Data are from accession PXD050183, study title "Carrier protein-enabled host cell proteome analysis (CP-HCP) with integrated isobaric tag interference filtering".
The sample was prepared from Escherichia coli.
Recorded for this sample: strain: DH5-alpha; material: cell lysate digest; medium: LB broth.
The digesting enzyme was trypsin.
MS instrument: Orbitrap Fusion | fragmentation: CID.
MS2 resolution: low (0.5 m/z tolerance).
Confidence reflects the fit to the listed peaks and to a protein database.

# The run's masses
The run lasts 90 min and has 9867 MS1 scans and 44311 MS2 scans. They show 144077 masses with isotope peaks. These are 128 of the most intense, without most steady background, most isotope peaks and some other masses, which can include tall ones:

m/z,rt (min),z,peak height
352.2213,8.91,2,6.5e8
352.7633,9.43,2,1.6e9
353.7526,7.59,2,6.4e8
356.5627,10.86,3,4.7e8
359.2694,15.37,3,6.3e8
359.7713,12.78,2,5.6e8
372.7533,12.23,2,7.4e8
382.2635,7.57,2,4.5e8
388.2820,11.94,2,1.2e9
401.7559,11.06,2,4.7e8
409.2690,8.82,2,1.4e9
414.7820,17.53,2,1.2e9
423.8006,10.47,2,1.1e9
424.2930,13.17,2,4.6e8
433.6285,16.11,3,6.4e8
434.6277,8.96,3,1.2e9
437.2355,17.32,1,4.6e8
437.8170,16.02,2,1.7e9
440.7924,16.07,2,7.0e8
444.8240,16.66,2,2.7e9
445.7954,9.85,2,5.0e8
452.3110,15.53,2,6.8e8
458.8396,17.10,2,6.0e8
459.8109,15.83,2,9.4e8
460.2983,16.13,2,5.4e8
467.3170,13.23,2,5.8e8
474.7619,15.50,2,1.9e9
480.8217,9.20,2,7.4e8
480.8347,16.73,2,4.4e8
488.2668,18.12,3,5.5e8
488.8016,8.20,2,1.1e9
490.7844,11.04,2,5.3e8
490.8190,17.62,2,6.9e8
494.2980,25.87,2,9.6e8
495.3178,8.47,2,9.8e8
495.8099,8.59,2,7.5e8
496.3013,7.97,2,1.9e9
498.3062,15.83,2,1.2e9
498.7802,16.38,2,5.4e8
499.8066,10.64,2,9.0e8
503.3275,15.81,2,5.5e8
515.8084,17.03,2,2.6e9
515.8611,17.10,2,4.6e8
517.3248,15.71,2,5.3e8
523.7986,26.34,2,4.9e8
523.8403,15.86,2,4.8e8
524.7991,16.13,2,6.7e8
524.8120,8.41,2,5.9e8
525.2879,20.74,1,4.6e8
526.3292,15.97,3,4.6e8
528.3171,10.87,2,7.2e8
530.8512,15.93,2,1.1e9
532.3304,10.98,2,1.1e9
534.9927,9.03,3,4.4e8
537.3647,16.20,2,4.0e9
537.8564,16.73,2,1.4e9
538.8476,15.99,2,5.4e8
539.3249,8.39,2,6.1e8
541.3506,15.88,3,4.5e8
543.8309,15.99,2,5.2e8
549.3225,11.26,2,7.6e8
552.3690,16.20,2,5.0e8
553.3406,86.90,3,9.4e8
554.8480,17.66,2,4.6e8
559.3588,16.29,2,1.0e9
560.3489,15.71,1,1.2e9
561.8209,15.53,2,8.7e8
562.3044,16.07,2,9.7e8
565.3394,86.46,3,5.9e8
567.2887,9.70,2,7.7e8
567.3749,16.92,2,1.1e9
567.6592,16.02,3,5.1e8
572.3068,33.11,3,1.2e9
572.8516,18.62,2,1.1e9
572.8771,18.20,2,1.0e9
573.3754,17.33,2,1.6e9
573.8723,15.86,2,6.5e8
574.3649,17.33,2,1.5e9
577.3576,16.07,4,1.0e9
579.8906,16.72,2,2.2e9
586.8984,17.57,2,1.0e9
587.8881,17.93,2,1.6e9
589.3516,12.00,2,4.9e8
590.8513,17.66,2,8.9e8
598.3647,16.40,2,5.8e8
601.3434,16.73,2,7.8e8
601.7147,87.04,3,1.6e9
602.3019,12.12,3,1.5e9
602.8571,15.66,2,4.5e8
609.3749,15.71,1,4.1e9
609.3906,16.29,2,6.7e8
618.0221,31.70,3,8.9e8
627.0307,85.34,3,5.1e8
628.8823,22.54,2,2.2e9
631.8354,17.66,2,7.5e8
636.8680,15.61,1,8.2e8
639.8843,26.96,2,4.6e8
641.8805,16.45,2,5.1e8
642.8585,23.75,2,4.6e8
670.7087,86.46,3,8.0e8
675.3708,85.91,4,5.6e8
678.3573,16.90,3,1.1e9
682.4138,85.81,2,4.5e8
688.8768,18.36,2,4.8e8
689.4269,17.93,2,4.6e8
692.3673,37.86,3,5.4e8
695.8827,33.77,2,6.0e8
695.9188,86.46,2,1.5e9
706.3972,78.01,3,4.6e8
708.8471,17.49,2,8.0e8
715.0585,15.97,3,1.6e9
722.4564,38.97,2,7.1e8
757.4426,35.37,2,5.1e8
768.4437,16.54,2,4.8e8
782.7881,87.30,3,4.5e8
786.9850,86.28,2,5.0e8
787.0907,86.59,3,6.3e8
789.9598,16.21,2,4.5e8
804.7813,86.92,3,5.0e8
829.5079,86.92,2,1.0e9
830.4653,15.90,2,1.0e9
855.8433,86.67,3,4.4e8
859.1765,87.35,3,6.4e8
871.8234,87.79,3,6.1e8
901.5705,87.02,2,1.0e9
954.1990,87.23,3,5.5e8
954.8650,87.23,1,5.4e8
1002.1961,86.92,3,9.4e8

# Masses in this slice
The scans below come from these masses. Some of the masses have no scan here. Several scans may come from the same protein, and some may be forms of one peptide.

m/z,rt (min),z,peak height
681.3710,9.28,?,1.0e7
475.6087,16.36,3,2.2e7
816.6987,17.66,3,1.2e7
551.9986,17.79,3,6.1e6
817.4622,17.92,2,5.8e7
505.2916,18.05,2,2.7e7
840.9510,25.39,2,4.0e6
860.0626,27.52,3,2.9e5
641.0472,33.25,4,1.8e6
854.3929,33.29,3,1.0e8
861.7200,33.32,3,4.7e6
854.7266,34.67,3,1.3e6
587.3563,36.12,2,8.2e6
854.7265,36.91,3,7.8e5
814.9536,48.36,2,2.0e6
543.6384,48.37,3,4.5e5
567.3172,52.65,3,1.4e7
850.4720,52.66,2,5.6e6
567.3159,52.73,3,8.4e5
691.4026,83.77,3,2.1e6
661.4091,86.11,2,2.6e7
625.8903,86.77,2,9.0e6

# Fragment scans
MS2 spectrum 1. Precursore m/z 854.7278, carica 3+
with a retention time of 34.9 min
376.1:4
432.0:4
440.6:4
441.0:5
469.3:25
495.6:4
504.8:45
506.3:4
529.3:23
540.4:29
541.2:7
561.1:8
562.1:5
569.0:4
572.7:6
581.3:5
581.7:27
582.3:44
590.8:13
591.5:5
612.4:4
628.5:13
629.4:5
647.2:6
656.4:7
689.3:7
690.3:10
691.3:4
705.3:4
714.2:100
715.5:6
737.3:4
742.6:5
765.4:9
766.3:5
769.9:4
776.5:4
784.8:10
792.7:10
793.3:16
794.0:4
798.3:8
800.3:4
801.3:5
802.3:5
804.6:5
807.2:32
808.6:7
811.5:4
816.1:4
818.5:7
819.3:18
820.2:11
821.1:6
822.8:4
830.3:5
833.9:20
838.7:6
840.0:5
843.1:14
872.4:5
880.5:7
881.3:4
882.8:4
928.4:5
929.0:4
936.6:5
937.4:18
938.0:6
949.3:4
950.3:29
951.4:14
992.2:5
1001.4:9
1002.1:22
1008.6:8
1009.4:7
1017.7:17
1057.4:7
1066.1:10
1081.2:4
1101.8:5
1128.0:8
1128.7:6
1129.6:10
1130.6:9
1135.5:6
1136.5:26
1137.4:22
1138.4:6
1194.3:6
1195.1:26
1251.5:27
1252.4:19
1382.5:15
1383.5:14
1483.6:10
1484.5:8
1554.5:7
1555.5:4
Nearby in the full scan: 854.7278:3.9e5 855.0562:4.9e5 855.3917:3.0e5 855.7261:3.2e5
Fragment annotation: y5 at 690.3; y6 at 819.3; y7 at 950.3; y8 at 1136.5; y9 at 1251.5; y10 at 1382.5; y11 at 1483.6; y12 at 1554.5; y17^2 at 1017.7; b3 at 529.3; b4 at 628.5; b5 at 765.4; b6 at 880.5; b7^2 at 469.3; b8^2 at 504.8; b9^2 at 540.4; b10^2 at 590.8; b11^2 at 656.4; b12^2 at 714.2; b13^2 at 807.2; b14^2 at 872.4; b16^2 at 1001.4; b17^2 at 1066.1; b10-H2O^2 at 581.7; b7 or b15^2 at 937.4; b4 M+1 at 629.4; y5 M+1 at 691.3; b5 M+1 at 766.3; y6 M+1 at 820.2; b6 M+1 at 881.3; y7 M+1 at 951.4; y8 M+1 at 1137.4; y9 M+1 at 1252.4; y10 M+1 at 1383.5; y11 M+1 at 1484.5; y12 M+1 at 1555.5
Candidate sequences:
  [+229.1629]-IGEVHDGAATMDWMEQ[+0.9840]EQER	95%

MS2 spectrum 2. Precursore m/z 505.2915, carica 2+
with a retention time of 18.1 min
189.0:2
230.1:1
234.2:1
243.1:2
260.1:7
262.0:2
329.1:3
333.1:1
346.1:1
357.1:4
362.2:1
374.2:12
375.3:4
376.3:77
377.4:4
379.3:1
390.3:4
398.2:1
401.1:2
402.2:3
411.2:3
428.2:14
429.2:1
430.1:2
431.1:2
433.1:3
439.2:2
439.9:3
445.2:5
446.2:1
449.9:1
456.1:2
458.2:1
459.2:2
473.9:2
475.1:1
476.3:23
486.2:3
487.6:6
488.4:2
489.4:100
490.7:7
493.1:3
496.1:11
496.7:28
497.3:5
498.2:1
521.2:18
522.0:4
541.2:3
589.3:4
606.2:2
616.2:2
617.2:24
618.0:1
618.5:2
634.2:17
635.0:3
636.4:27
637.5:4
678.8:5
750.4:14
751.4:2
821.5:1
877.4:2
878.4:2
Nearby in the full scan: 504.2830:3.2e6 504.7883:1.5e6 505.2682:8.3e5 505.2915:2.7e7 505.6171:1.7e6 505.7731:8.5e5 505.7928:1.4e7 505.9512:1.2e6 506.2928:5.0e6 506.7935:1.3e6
Fragment annotation: y1 at 376.3; y2 at 489.4; y3 at 636.4; y4 at 750.4; y5^2 at 411.2; y6 at 878.4; y6^2 at 439.9; b2 at 189.0; b3 at 260.1; b4 at 374.2; b5 at 521.2; b6 at 634.2; y3-H2O at 618.5; b4-NH3 at 357.1; b6-NH3 at 617.2; prec-H2O^2 at 496.1; b4 M+1 at 375.3; y1 M+1 at 377.4; b5 M+1 at 522.0; y3 M+1 at 637.5; y4 M+1 at 751.4
Candidate sequences:
  MGANFLK[+229.1629]	99%

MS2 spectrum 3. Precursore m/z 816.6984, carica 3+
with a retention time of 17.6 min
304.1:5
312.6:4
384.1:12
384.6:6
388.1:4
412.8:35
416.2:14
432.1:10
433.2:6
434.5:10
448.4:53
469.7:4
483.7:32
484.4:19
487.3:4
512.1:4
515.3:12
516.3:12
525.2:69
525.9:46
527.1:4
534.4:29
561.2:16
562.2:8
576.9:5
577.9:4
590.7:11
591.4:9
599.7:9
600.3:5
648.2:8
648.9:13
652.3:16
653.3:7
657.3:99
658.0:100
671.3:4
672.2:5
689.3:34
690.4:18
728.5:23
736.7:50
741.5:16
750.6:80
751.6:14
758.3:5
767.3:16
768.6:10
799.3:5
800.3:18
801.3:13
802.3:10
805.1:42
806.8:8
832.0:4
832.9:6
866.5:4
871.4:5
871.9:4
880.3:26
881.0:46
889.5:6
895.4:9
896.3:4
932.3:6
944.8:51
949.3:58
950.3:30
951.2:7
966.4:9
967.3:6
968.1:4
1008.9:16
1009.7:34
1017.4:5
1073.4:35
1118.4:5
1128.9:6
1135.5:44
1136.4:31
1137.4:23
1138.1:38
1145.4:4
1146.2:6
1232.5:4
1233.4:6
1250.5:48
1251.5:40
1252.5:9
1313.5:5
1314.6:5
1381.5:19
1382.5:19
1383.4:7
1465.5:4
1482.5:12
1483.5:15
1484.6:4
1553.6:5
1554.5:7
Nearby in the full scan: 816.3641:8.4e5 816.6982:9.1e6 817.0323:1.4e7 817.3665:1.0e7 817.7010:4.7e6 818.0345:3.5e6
Compared with scan 1, the neutral mass is about 114.09 Da lighter. Shifted by that mass, divided by the ion's charge: scan 1's b7^2 to 412.8 (b6^2 here), b9^2 to 483.7 (b8^2 here), b11^2 to 599.7 (b10^2 here), b12^2 to 657.3 (b11^2 here), b13^2 to 750.6 (b12^2 here).
Fragment annotation: y2 at 304.1; y3 at 432.1; y4 at 561.2; y5 at 689.3; y7 at 949.3; y8 at 1135.5; y9 at 1250.5; y10 at 1381.5; y11 at 1482.5; y12 at 1553.6; b2 at 416.2; b3 at 515.3; b4 at 652.3; b5 at 767.3; b5^2 at 384.1; b6^2 at 412.8; b7 at 895.4; b7^2 at 448.4; b8 at 966.4; b8^2 at 483.7; b9^2 at 534.4; b10^2 at 599.7; b11 at 1313.5; b11^2 at 657.3; b12^2 at 750.6; b14^2 at 880.3; b15^2 at 944.8; b16^2 at 1008.9; b17^2 at 1073.4; y5-H2O at 671.3; y6-H2O at 800.3; y7-NH3 at 932.3; y8-NH3 at 1118.4; y9-H2O at 1232.5; y11-NH3 at 1465.5; b10-H2O^2 at 590.7; b11-H2O^2 at 648.2; b13-H2O^2 at 806.8; b14-H2O^2 at 871.4; a2 at 388.1; a3 at 487.3; b12-H2O^2 or y11^2 at 741.5; b4 M+1 at 653.3; y5 M+1 at 690.4; b7 M+1 at 896.3; y7 M+1 at 950.3; y8 M+1 at 1136.4; y9 M+1 at 1251.5; y10 M+1 at 1382.5
Candidate sequences:
  [+229.1629]-GEVHDGAATMDWMEQEQER	99%

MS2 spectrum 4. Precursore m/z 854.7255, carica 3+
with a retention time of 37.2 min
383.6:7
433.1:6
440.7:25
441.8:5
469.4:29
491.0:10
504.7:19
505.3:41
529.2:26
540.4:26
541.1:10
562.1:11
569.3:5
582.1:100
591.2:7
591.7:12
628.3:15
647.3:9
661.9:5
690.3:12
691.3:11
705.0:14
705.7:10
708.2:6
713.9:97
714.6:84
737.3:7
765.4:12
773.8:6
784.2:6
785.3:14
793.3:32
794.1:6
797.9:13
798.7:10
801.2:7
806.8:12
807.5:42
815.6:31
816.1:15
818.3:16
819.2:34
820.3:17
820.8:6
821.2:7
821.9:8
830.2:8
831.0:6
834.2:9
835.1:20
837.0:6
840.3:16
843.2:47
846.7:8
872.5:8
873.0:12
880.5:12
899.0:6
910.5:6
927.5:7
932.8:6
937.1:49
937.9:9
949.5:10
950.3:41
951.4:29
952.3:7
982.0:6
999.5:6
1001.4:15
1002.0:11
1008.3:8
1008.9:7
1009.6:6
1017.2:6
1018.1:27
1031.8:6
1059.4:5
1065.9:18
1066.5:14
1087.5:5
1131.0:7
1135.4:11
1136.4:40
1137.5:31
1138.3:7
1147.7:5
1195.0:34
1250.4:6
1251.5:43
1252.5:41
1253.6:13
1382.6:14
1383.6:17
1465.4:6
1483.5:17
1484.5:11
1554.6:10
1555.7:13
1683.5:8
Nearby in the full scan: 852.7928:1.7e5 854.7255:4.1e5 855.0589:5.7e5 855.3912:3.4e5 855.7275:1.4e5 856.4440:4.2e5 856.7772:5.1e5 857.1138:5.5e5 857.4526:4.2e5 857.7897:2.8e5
The same precursor as scan 1, but 2 min later. A modification may sit on another residue here, which would move the fragments between the two sites. Recurring here: that scan's y5, y6, y7, y8, y9, y10, y11 and y12.
Fragment annotation: y3 at 433.1; y4 at 562.1; y5 at 690.3; y6 at 819.2; y7 at 950.3; y8 at 1136.4; y9 at 1251.5; y10 at 1382.6; y11 at 1483.5; y12 at 1554.6; b3 at 529.2; b4 at 628.3; b5 at 765.4; b6 at 880.5; b6^2 at 440.7; b7^2 at 469.4; b8^2 at 504.7; b9^2 at 540.4; b12^2 at 713.9; b13^2 at 806.8; b14^2 at 872.5; b15^2 at 937.1; b16^2 at 1001.4; b17^2 at 1065.9; b19^2 at 1195.0; y6-H2O at 801.2; b11-H2O^2 at 647.3; b12-H2O^2 at 705.0; b13-H2O^2 at 797.9; b8 or y17-H2O^2 at 1008.3; y6 M+1 at 820.3; y7 M+1 at 951.4; y8 M+1 at 1137.5; y9 M+1 at 1252.5; y11 M+1 at 1484.5
Candidate sequences:
  [+229.1629]-IGEVHDGAATMDWMEQEQ[+0.9840]ER	55%
  [+229.1629]-IGEVHDGAATMDWMEQ[+0.9840]EQER	40%

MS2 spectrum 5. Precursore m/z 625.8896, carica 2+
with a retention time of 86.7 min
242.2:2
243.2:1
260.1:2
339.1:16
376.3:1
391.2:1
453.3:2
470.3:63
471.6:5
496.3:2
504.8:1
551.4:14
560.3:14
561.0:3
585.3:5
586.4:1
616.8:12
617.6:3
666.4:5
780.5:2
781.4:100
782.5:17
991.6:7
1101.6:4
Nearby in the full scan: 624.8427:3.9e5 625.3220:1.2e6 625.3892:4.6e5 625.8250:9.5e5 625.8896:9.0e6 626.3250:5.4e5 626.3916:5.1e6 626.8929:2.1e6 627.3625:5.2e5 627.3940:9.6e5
Fragment annotation: y2 at 260.1; y4 at 470.3; y6 at 666.4; y7 at 780.5; b4 at 585.3; b6 at 781.4; b8 at 991.6; y2-H2O at 242.2; y5-H2O at 551.4; b9-H2O at 1101.6; prec-H2O^2 at 616.8; b4 M+1 at 586.4; b6 M+1 at 782.5
Candidate sequences:
  [+229.1629]-LGANPVPLQL	90%

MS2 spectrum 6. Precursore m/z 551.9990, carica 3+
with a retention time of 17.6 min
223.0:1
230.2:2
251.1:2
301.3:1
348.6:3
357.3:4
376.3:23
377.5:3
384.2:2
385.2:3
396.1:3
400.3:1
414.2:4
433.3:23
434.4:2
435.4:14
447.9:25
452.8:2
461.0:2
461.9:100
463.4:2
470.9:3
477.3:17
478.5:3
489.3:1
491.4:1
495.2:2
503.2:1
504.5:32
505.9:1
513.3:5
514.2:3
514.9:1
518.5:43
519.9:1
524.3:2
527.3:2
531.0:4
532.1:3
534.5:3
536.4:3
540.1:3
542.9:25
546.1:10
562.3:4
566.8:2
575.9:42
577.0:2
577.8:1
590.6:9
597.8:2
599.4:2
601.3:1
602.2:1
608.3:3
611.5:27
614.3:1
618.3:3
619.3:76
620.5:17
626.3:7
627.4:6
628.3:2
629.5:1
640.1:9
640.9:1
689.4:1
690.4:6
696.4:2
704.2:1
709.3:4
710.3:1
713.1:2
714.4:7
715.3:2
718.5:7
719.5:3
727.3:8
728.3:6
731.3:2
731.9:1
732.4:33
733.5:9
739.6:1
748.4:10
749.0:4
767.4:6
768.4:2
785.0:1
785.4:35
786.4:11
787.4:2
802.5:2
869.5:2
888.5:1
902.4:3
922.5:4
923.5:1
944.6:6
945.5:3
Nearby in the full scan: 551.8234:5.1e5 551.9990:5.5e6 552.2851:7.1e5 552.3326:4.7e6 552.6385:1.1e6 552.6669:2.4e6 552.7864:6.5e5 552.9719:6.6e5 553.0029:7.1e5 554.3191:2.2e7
Fragment annotation: y1 at 376.3; y2 at 433.3; y3 at 504.5; y4 at 619.3; y5 at 732.4; y6^2 at 435.4; y7^2 at 470.9; b6 at 785.4; b7 at 922.5; b7^2 at 461.9; b8^2 at 518.5; b9^2 at 575.9; b10^2 at 611.5; b11^2 at 640.1; y10-H2O^2 at 590.6; b5-H2O at 696.4; b6-H2O at 767.4; prec-H2O^3 at 546.1; y1 M+1 at 377.5; y2 M+1 at 434.4; y4 M+1 at 620.5; y5 M+1 at 733.5; b6-H2O M+1 at 768.4; b6 M+1 at 786.4; b7 M+1 at 923.5
Candidate sequences:
  [+229.1629]-NIGISAHIDAGK[+229.1629]	99%

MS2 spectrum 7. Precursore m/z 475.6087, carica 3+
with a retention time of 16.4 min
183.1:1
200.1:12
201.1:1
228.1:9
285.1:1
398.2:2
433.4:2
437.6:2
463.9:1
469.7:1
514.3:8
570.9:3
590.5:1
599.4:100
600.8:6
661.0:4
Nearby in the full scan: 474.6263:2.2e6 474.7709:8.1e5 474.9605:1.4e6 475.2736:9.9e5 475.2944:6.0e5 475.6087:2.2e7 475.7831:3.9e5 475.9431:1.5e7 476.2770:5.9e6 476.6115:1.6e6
Fragment annotation: y8^2 at 514.3; y9^2 at 570.9; y10^2 at 599.4; y11^3 at 437.6; b2 at 228.1; a2 at 200.1
Candidate sequences:
  NIGISAHIDAGK[+229.1629]	90%

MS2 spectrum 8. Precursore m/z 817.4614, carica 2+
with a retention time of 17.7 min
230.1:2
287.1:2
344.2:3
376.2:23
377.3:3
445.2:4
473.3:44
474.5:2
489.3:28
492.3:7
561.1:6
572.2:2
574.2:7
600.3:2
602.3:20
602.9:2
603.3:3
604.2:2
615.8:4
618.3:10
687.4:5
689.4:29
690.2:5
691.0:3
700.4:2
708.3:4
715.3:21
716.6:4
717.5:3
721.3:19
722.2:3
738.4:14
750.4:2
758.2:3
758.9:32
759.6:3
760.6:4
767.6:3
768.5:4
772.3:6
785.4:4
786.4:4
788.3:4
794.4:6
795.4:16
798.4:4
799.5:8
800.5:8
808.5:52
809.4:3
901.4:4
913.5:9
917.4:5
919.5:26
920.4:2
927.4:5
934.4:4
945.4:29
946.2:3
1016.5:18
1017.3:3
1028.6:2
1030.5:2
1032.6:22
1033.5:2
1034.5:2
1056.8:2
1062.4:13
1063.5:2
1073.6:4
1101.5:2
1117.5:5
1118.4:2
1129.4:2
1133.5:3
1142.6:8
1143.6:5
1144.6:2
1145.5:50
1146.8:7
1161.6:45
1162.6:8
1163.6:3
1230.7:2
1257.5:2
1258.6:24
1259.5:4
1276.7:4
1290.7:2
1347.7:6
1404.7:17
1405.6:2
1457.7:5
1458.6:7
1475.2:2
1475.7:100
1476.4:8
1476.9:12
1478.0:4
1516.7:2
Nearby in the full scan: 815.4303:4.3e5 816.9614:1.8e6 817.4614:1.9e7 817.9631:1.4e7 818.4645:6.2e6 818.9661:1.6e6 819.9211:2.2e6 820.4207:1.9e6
Fragment annotation: y1 at 376.2; y2 at 489.3; y3 at 618.3; y4 at 689.4; y6 at 919.5; y7 at 1032.6; y8 at 1161.6; y9 at 1290.7; y10 at 1347.7; b1 at 287.1; b2 at 344.2; b3 at 473.3; b4 at 602.3; b5 at 715.3; b7 at 945.4; b8 at 1016.5; b9 at 1145.5; b10 at 1258.6; y3-H2O at 600.3; y6-H2O at 901.4; b6-H2O at 798.4; b7-H2O at 927.4; a3 at 445.2; a4 at 574.2; a7 at 917.4; a9 at 1117.5; prec-H2O^2 at 808.5; y1 M+1 at 377.3; y6 M+1 at 920.4; b8 M+1 at 1017.3; y7 M+1 at 1033.5; y8 M+1 at 1162.6; b10 M+1 at 1259.5
Candidate sequences:
  [+229.1629]-GGEELTEAEIK[+229.1629]	99%

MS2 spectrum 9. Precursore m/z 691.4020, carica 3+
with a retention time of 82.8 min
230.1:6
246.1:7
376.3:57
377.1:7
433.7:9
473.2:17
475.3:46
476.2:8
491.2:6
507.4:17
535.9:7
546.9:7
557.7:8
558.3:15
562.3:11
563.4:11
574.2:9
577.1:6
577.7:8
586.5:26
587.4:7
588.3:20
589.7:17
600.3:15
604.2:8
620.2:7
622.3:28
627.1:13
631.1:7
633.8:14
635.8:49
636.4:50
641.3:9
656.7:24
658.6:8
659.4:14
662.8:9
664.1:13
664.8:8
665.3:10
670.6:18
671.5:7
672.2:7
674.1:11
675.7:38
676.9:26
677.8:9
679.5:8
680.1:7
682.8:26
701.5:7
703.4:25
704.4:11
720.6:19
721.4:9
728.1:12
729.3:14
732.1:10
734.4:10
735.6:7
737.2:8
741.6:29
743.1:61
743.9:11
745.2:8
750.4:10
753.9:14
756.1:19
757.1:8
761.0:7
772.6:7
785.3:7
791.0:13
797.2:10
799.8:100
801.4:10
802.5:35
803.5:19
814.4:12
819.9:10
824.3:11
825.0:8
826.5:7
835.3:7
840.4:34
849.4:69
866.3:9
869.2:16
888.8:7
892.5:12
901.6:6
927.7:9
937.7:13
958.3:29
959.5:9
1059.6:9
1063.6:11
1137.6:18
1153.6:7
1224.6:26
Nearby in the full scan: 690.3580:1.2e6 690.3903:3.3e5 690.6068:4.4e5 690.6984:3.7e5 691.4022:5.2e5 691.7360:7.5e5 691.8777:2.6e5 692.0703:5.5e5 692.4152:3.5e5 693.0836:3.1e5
Fragment annotation: y1 at 376.3; y2 at 475.3; y3 at 588.3; y4 at 703.4; y5 at 802.5; y6 at 901.6; y8 at 1059.6; y12^2 at 801.4; b4 at 600.3; b5 at 729.3; b6^2 at 433.7; b7^2 at 507.4; b8^2 at 557.7; b9^2 at 586.5; b10^2 at 635.8; b12^2 at 743.1; b13^2 at 799.8; b14^2 at 849.4; b9-H2O at 1153.6; y1 M+1 at 377.1; y2 M+1 at 476.2; y4 M+1 at 704.4; y5 M+1 at 803.5
Candidate sequences:
  [+229.1629]-IGAEEHFTGVVDLVK[+229.1629]	99%

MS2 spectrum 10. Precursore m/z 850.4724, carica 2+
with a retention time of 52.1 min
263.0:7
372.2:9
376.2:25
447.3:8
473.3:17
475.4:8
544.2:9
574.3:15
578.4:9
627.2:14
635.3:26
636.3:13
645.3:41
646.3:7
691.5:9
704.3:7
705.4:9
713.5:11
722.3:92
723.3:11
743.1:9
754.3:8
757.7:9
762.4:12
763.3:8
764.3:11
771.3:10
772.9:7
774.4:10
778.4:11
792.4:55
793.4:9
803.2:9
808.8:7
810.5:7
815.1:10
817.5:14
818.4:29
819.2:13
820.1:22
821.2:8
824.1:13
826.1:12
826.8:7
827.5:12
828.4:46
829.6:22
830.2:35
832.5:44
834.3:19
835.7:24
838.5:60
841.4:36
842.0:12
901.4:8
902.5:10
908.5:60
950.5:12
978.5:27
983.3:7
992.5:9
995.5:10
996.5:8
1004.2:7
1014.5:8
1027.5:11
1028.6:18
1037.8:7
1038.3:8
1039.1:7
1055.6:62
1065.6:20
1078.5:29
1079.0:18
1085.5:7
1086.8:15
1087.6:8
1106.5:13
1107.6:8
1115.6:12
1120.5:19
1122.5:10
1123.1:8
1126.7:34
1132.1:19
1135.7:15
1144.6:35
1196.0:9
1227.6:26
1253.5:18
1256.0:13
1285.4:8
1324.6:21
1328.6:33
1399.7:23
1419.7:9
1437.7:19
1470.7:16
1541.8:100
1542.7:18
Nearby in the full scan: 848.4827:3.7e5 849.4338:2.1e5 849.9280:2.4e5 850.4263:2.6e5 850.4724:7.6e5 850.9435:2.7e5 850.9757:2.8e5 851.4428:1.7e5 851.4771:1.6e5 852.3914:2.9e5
Fragment annotation: y1 at 376.2; y2 at 447.3; y3 at 578.4; y4 at 635.3; y5 at 722.3; y6 at 908.5; y7 at 1055.6; y8 at 1126.7; y9 at 1227.6; y10 at 1328.6; y11 at 1399.7; b2 at 372.2; b3 at 473.3; b4 at 574.3; b5 at 645.3; b6 at 792.4; b7 at 978.5; b8 at 1065.6; b9 at 1122.5; b10 at 1253.5; b11 at 1324.6; y5-H2O at 704.3; b5-H2O at 627.2; b6-H2O at 774.4; a7 at 950.5; prec-H2O^2 at 841.4; y4 M+1 at 636.3; b5 M+1 at 646.3; y5 M+1 at 723.3; b6 M+1 at 793.4
Candidate sequences:
  [+229.1629]-AATTAFWSGMAK[+229.1629]	99%

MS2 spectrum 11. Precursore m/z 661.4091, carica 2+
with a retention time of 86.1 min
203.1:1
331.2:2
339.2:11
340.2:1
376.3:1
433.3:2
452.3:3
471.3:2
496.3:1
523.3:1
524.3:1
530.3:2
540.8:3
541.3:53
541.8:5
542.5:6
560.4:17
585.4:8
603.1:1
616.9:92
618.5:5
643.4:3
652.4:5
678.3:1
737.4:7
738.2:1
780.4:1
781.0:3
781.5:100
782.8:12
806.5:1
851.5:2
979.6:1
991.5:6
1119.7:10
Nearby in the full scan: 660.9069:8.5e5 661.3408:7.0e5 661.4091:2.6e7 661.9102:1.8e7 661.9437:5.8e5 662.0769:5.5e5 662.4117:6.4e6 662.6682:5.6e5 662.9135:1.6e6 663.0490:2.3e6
Relative to scan 5, this peptide measures about 71.04 Da heavier. Shared peaks include scan 5's b4, b6 and b8. Shifted by that mass: that scan's y2 to 331.2 (y3 here), y4 to 541.3 (y5 here), y6 to 737.4 (y7 here), y7 to 851.5 (y8 here).
Fragment annotation: y2 at 203.1; y3 at 331.2; y5 at 541.3; y7 at 737.4; y8 at 851.5; b4 at 585.4; b6 at 781.5; b8 at 991.5; b9 at 1119.7; prec-H2O^2 at 652.4; y7 M+1 at 738.2
Candidate sequences:
  [+229.1629]-LGANPVPLQLA	99%

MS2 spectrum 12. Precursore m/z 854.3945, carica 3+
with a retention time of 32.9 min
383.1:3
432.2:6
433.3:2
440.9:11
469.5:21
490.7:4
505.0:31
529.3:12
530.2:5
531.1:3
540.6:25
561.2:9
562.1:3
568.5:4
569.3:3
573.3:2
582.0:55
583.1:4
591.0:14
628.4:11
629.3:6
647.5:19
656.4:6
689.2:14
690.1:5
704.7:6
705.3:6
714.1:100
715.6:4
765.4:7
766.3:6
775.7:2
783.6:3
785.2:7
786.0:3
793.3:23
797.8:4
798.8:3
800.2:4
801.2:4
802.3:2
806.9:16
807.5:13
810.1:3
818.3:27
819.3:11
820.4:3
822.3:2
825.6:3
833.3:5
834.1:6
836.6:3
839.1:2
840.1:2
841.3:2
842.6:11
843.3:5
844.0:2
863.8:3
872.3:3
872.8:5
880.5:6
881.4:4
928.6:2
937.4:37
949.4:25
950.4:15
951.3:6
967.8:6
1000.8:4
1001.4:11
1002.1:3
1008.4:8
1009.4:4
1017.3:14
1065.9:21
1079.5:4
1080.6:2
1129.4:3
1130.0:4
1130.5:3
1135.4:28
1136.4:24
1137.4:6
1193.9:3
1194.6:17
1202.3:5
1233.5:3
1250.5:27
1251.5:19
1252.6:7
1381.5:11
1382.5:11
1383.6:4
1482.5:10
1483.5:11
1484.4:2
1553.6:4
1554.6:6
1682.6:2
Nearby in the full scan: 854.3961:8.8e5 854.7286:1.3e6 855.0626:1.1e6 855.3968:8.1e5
Against scan 1, the neutral mass is about 1.00 Da lighter. The peaks in common include scan 1's b9^2, b10^2, b11^2, b12^2, b13^2, b16^2, b17^2 and y17^2.
Fragment annotation: y3 at 432.2; y4 at 561.2; y5 at 689.2; y6 at 818.3; y7 at 949.4; y8 at 1135.4; y9 at 1250.5; y10 at 1381.5; y11 at 1482.5; y12 at 1553.6; y17^2 at 1017.3; b3 at 529.3; b4 at 628.4; b5 at 765.4; b6 at 880.5; b6^2 at 440.9; b7^2 at 469.5; b8^2 at 505.0; b9 at 1079.5; b9^2 at 540.6; b10^2 at 591.0; b11^2 at 656.4; b12^2 at 714.1; b13^2 at 806.9; b16^2 at 1001.4; b17^2 at 1065.9; y9-NH3 at 1233.5; b10-H2O^2 at 582.0; b11-H2O^2 at 647.5; b7 or b15^2 at 937.4; y3 M+1 at 433.3; b3 M+1 at 530.2; y4 M+1 at 562.1; y5 M+1 at 690.1; y6 M+1 at 819.3; b6 M+1 at 881.4; y7 M+1 at 950.4; b9 M+1 at 1080.6; y8 M+1 at 1136.4; y9 M+1 at 1251.5; y10 M+1 at 1382.5; y11 M+1 at 1483.5
Candidate sequences:
  [+229.1629]-IGEVHDGAATMDWMEQEQER	99%

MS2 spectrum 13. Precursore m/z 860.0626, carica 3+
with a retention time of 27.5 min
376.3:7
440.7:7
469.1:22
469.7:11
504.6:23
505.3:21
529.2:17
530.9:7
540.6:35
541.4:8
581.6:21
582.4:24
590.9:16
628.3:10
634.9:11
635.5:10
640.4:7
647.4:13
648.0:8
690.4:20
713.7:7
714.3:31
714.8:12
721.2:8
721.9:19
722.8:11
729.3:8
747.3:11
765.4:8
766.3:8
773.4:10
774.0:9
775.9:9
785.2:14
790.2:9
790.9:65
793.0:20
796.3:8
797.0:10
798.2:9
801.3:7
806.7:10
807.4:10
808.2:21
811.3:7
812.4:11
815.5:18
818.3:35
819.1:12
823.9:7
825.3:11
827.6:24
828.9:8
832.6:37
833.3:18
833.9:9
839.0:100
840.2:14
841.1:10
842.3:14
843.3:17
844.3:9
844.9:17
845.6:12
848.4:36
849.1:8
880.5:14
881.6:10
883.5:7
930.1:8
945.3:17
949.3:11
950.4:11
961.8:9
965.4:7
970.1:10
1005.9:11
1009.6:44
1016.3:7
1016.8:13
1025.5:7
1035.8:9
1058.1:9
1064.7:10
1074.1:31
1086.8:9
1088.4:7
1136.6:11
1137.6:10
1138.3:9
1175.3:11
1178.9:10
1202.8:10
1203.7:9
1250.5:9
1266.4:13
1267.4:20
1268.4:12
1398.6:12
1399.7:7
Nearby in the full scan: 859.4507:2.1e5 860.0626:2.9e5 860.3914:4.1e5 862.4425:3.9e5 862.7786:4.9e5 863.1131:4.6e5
Fragment annotation: y5 at 690.4; y9 at 1267.4; y10 at 1398.6; y17^2 at 1025.5; b3 at 529.2; b4 at 628.3; b5 at 765.4; b6^2 at 440.7; b9^2 at 540.6; b10^2 at 590.9; b12^2 at 714.3; b16^2 at 1009.6; b17^2 at 1074.1; b18^2 at 1138.3; b19^2 at 1202.8; y6-H2O at 801.3; y7-NH3 at 949.3; y9-NH3 at 1250.5; b6 or b14^2 at 880.5; y9 M+1 at 1268.4; y10 M+1 at 1399.7
Candidate sequences:
  [+229.1629]-IGEVHDGAATMDWM[+15.9949]EQ[+0.9840]EQER	30%
  [+229.1629]-IGEVHDGAATMDWM[+15.9949]EQEQER as its M+1 isotope	20%
  [+229.1629]-IGEVHDGAATM[+15.9949]DWMEQ[+0.9840]EQER	20%
  another sequence or form	30%

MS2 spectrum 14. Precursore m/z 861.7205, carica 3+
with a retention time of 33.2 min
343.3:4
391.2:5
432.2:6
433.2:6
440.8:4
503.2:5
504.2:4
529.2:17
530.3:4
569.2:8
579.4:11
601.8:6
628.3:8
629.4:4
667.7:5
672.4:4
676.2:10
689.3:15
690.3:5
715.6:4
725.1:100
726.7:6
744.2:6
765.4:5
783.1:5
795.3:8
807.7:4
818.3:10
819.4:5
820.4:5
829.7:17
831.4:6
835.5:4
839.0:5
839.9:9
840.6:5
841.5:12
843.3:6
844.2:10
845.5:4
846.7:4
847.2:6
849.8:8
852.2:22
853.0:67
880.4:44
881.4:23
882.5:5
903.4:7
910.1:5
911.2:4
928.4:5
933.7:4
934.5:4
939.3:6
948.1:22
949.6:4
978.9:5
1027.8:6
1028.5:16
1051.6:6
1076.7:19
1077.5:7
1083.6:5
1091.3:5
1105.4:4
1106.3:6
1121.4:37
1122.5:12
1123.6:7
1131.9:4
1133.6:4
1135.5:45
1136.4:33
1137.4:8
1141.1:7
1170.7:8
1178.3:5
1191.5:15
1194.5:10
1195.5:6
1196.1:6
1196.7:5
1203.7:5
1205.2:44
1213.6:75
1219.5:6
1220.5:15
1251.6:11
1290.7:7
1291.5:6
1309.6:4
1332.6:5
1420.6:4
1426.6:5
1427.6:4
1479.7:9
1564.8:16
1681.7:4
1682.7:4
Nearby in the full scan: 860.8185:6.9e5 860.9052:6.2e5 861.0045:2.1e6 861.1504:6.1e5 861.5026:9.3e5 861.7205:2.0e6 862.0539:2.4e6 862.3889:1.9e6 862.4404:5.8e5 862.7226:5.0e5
Against scan 12, this peptide measures about 21.98 Da heavier. Shared peaks include that scan's b3, b4, b5, y3, y5, y6 and y8. Moved by the same mass, divided by the ion's charge: that scan's b10^2 to 601.8, b12^2 to 725.1, b17^2 to 1076.7.
Fragment annotation: y3 at 432.2; y5 at 689.3; y6 at 818.3; y8 at 1135.5; y14 at 1681.7; y14^2 at 841.5; y19^2 at 1121.4; b1 at 343.3; b3 at 529.2; b4 at 628.3; b5 at 765.4; b10^2 at 601.8; b12^2 at 725.1; b15^2 at 948.1; b17^2 at 1076.7; b19^2 at 1205.2; b3 M+1 at 530.3; b4 M+1 at 629.4; y5 M+1 at 690.3; y6 M+1 at 819.4; y8 M+1 at 1136.4; y14 M+1 at 1682.7
Candidate sequences:
  [+229.1629]-IGEVHDGAATMDWMEQEQER plus a sodium ion in place of a proton (+21.982 Da), site not determined	90%

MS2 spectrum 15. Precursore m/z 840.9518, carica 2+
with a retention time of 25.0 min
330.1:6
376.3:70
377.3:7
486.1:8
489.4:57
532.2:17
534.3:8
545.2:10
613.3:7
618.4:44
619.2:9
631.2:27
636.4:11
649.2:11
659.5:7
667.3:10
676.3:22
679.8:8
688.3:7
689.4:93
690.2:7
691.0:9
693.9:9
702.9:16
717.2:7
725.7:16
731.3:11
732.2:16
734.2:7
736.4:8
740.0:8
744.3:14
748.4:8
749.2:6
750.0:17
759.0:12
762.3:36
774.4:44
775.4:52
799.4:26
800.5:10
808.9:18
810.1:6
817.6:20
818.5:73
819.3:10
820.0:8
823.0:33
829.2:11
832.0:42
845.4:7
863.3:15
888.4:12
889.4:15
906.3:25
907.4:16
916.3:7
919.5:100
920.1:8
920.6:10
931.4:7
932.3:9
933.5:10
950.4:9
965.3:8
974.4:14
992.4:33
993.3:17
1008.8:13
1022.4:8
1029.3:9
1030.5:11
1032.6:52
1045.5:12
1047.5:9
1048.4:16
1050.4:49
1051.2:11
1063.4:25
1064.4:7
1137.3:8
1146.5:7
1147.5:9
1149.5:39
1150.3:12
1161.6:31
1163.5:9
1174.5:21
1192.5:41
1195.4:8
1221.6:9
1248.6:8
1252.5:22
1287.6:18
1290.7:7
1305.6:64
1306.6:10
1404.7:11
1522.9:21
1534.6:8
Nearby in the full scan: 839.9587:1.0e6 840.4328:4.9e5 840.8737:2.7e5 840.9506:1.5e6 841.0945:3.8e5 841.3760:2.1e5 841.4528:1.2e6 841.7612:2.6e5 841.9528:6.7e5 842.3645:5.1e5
Against scan 8, this peptide measures about 46.98 Da heavier. Recurring here: scan 8's y1, y2, y3, y4, y6, y7, y8 and y9. Shifted by that mass: scan 8's b4 to 649.2 (b6 here), b5 to 762.3 (b7 here), b7 to 992.4 (b9 here), b8 to 1063.4 (b10 here), b9 to 1192.5 (b11 here).
Fragment annotation: y1 at 376.3; y2 at 489.4; y3 at 618.4; y4 at 689.4; y5 at 818.5; y6 at 919.5; y7 at 1032.6; y8 at 1161.6; y9 at 1290.7; y11 at 1404.7; y11^2 at 702.9; b6 at 649.2; b7 at 762.3; b8 at 863.3; b9 at 992.4; b10 at 1063.4; b11 at 1192.5; b12 at 1305.6; b6-H2O at 631.2; b7-H2O at 744.3; b8-H2O at 845.4; b9-H2O at 974.4; b10-H2O at 1045.5; b11-H2O at 1174.5; b12-H2O at 1287.6; a7 at 734.2; prec-H2O^2 at 832.0; y1 M+1 at 377.3; y5 M+1 at 819.3; b9 M+1 at 993.3; b10 M+1 at 1064.4; b12 M+1 at 1306.6
Candidate sequences:
  YLGGEELTEAEIK[+229.1629]	99%

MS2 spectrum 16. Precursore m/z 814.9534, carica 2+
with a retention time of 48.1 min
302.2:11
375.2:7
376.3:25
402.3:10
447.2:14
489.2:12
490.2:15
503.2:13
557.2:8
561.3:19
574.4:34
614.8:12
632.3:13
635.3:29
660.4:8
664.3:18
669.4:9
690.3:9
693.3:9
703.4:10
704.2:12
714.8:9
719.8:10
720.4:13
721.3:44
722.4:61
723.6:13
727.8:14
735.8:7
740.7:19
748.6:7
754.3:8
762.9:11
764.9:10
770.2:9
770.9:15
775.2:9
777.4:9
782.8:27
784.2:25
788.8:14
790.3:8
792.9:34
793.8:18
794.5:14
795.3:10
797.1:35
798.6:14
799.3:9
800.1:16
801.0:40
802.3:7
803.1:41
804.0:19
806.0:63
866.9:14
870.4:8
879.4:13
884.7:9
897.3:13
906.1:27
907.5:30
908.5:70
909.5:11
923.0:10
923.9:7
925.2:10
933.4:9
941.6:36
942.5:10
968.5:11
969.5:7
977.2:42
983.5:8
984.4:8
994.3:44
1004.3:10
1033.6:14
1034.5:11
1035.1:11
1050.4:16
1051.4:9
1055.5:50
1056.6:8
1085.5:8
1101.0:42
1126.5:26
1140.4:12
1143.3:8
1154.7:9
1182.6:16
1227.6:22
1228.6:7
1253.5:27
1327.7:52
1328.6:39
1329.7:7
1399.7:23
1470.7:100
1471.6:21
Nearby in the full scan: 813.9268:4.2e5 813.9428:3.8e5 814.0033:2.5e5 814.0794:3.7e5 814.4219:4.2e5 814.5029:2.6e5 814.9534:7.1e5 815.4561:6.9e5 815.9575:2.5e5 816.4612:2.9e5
Against scan 10, this peptide measures about 71.04 Da lighter. Recurring here: that scan's y2, y4, y5, y6, y7, y8, y9 and y10. Moved by the same mass: that scan's b3 to 402.3 (b2 here), b4 to 503.2 (b3 here), b5 to 574.4 (b4 here), b6 to 721.3 (b5 here), b7 to 907.5 (b6 here).
Fragment annotation: y1 at 376.3; y2 at 447.2; y4 at 635.3; y5 at 722.4; y6 at 908.5; y7 at 1055.5; y8 at 1126.5; y9 at 1227.6; y10 at 1328.6; b2 at 402.3; b3 at 503.2; b4 at 574.4; b5 at 721.3; b6 at 907.5; b9 at 1182.6; b10 at 1253.5; y3-NH3 at 561.3; b5-H2O at 703.4; prec-H2O^2 at 806.0; y6 M+1 at 909.5; y7 M+1 at 1056.6; y9 M+1 at 1228.6; y10 M+1 at 1329.7
Candidate sequences:
  [+229.1629]-ATTAFWSGMAK[+229.1629]	99%

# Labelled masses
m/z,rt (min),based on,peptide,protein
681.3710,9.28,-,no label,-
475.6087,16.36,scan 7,NIGISAHIDAGK[+229.1629],fusA
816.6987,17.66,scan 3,[+229.1629]-GEVHDGAATMDWMEQEQER,fusA
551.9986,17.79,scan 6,[+229.1629]-NIGISAHIDAGK[+229.1629],fusA
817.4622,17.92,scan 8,[+229.1629]-GGEELTEAEIK[+229.1629],fusA
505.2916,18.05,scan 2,MGANFLK[+229.1629],fusA
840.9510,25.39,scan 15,YLGGEELTEAEIK[+229.1629],fusA
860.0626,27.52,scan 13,[+229.1629]-IGEVHDGAATMDWM[+15.9949]EQ[+0.9840]EQER (only a guess),"fusA, if the peptide is right"
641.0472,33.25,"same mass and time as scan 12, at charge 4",[+229.1629]-IGEVHDGAATMDWMEQEQER,fusA
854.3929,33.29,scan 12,[+229.1629]-IGEVHDGAATMDWMEQEQER,fusA
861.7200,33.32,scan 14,[+229.1629]-IGEVHDGAATMDWMEQEQER with a sodium ion in place of a proton (+21.982 Da); the site is not settled,fusA
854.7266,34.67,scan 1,[+229.1629]-IGEVHDGAATMDWMEQ[+0.9840]EQER,fusA
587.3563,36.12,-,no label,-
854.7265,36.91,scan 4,[+229.1629]-IGEVHDGAATMDWMEQEQ[+0.9840]ER (site uncertain),fusA
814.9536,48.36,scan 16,[+229.1629]-ATTAFWSGMAK[+229.1629],fusA
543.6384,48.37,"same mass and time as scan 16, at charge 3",[+229.1629]-ATTAFWSGMAK[+229.1629],fusA
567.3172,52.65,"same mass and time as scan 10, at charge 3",[+229.1629]-AATTAFWSGMAK[+229.1629],fusA
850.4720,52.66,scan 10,[+229.1629]-AATTAFWSGMAK[+229.1629],fusA
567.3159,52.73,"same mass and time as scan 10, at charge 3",[+229.1629]-AATTAFWSGMAK[+229.1629],fusA
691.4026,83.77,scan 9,[+229.1629]-IGAEEHFTGVVDLVK[+229.1629],fusA
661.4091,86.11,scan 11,[+229.1629]-LGANPVPLQLA,fusA
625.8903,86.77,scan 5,[+229.1629]-LGANPVPLQL,fusA

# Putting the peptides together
- Scans 1, 2, 3, 4, 5, 6, 7, 8, 9, 10, 11, 12, 14, 15 and 16: 11 peptides of Elongation factor G (fusA, P0A6N0). These scans cover residues 12-23, 40-59, 66-77, 147-153, 162-187 and 237-249 of its 704 residues. Scan 13 may belong here too.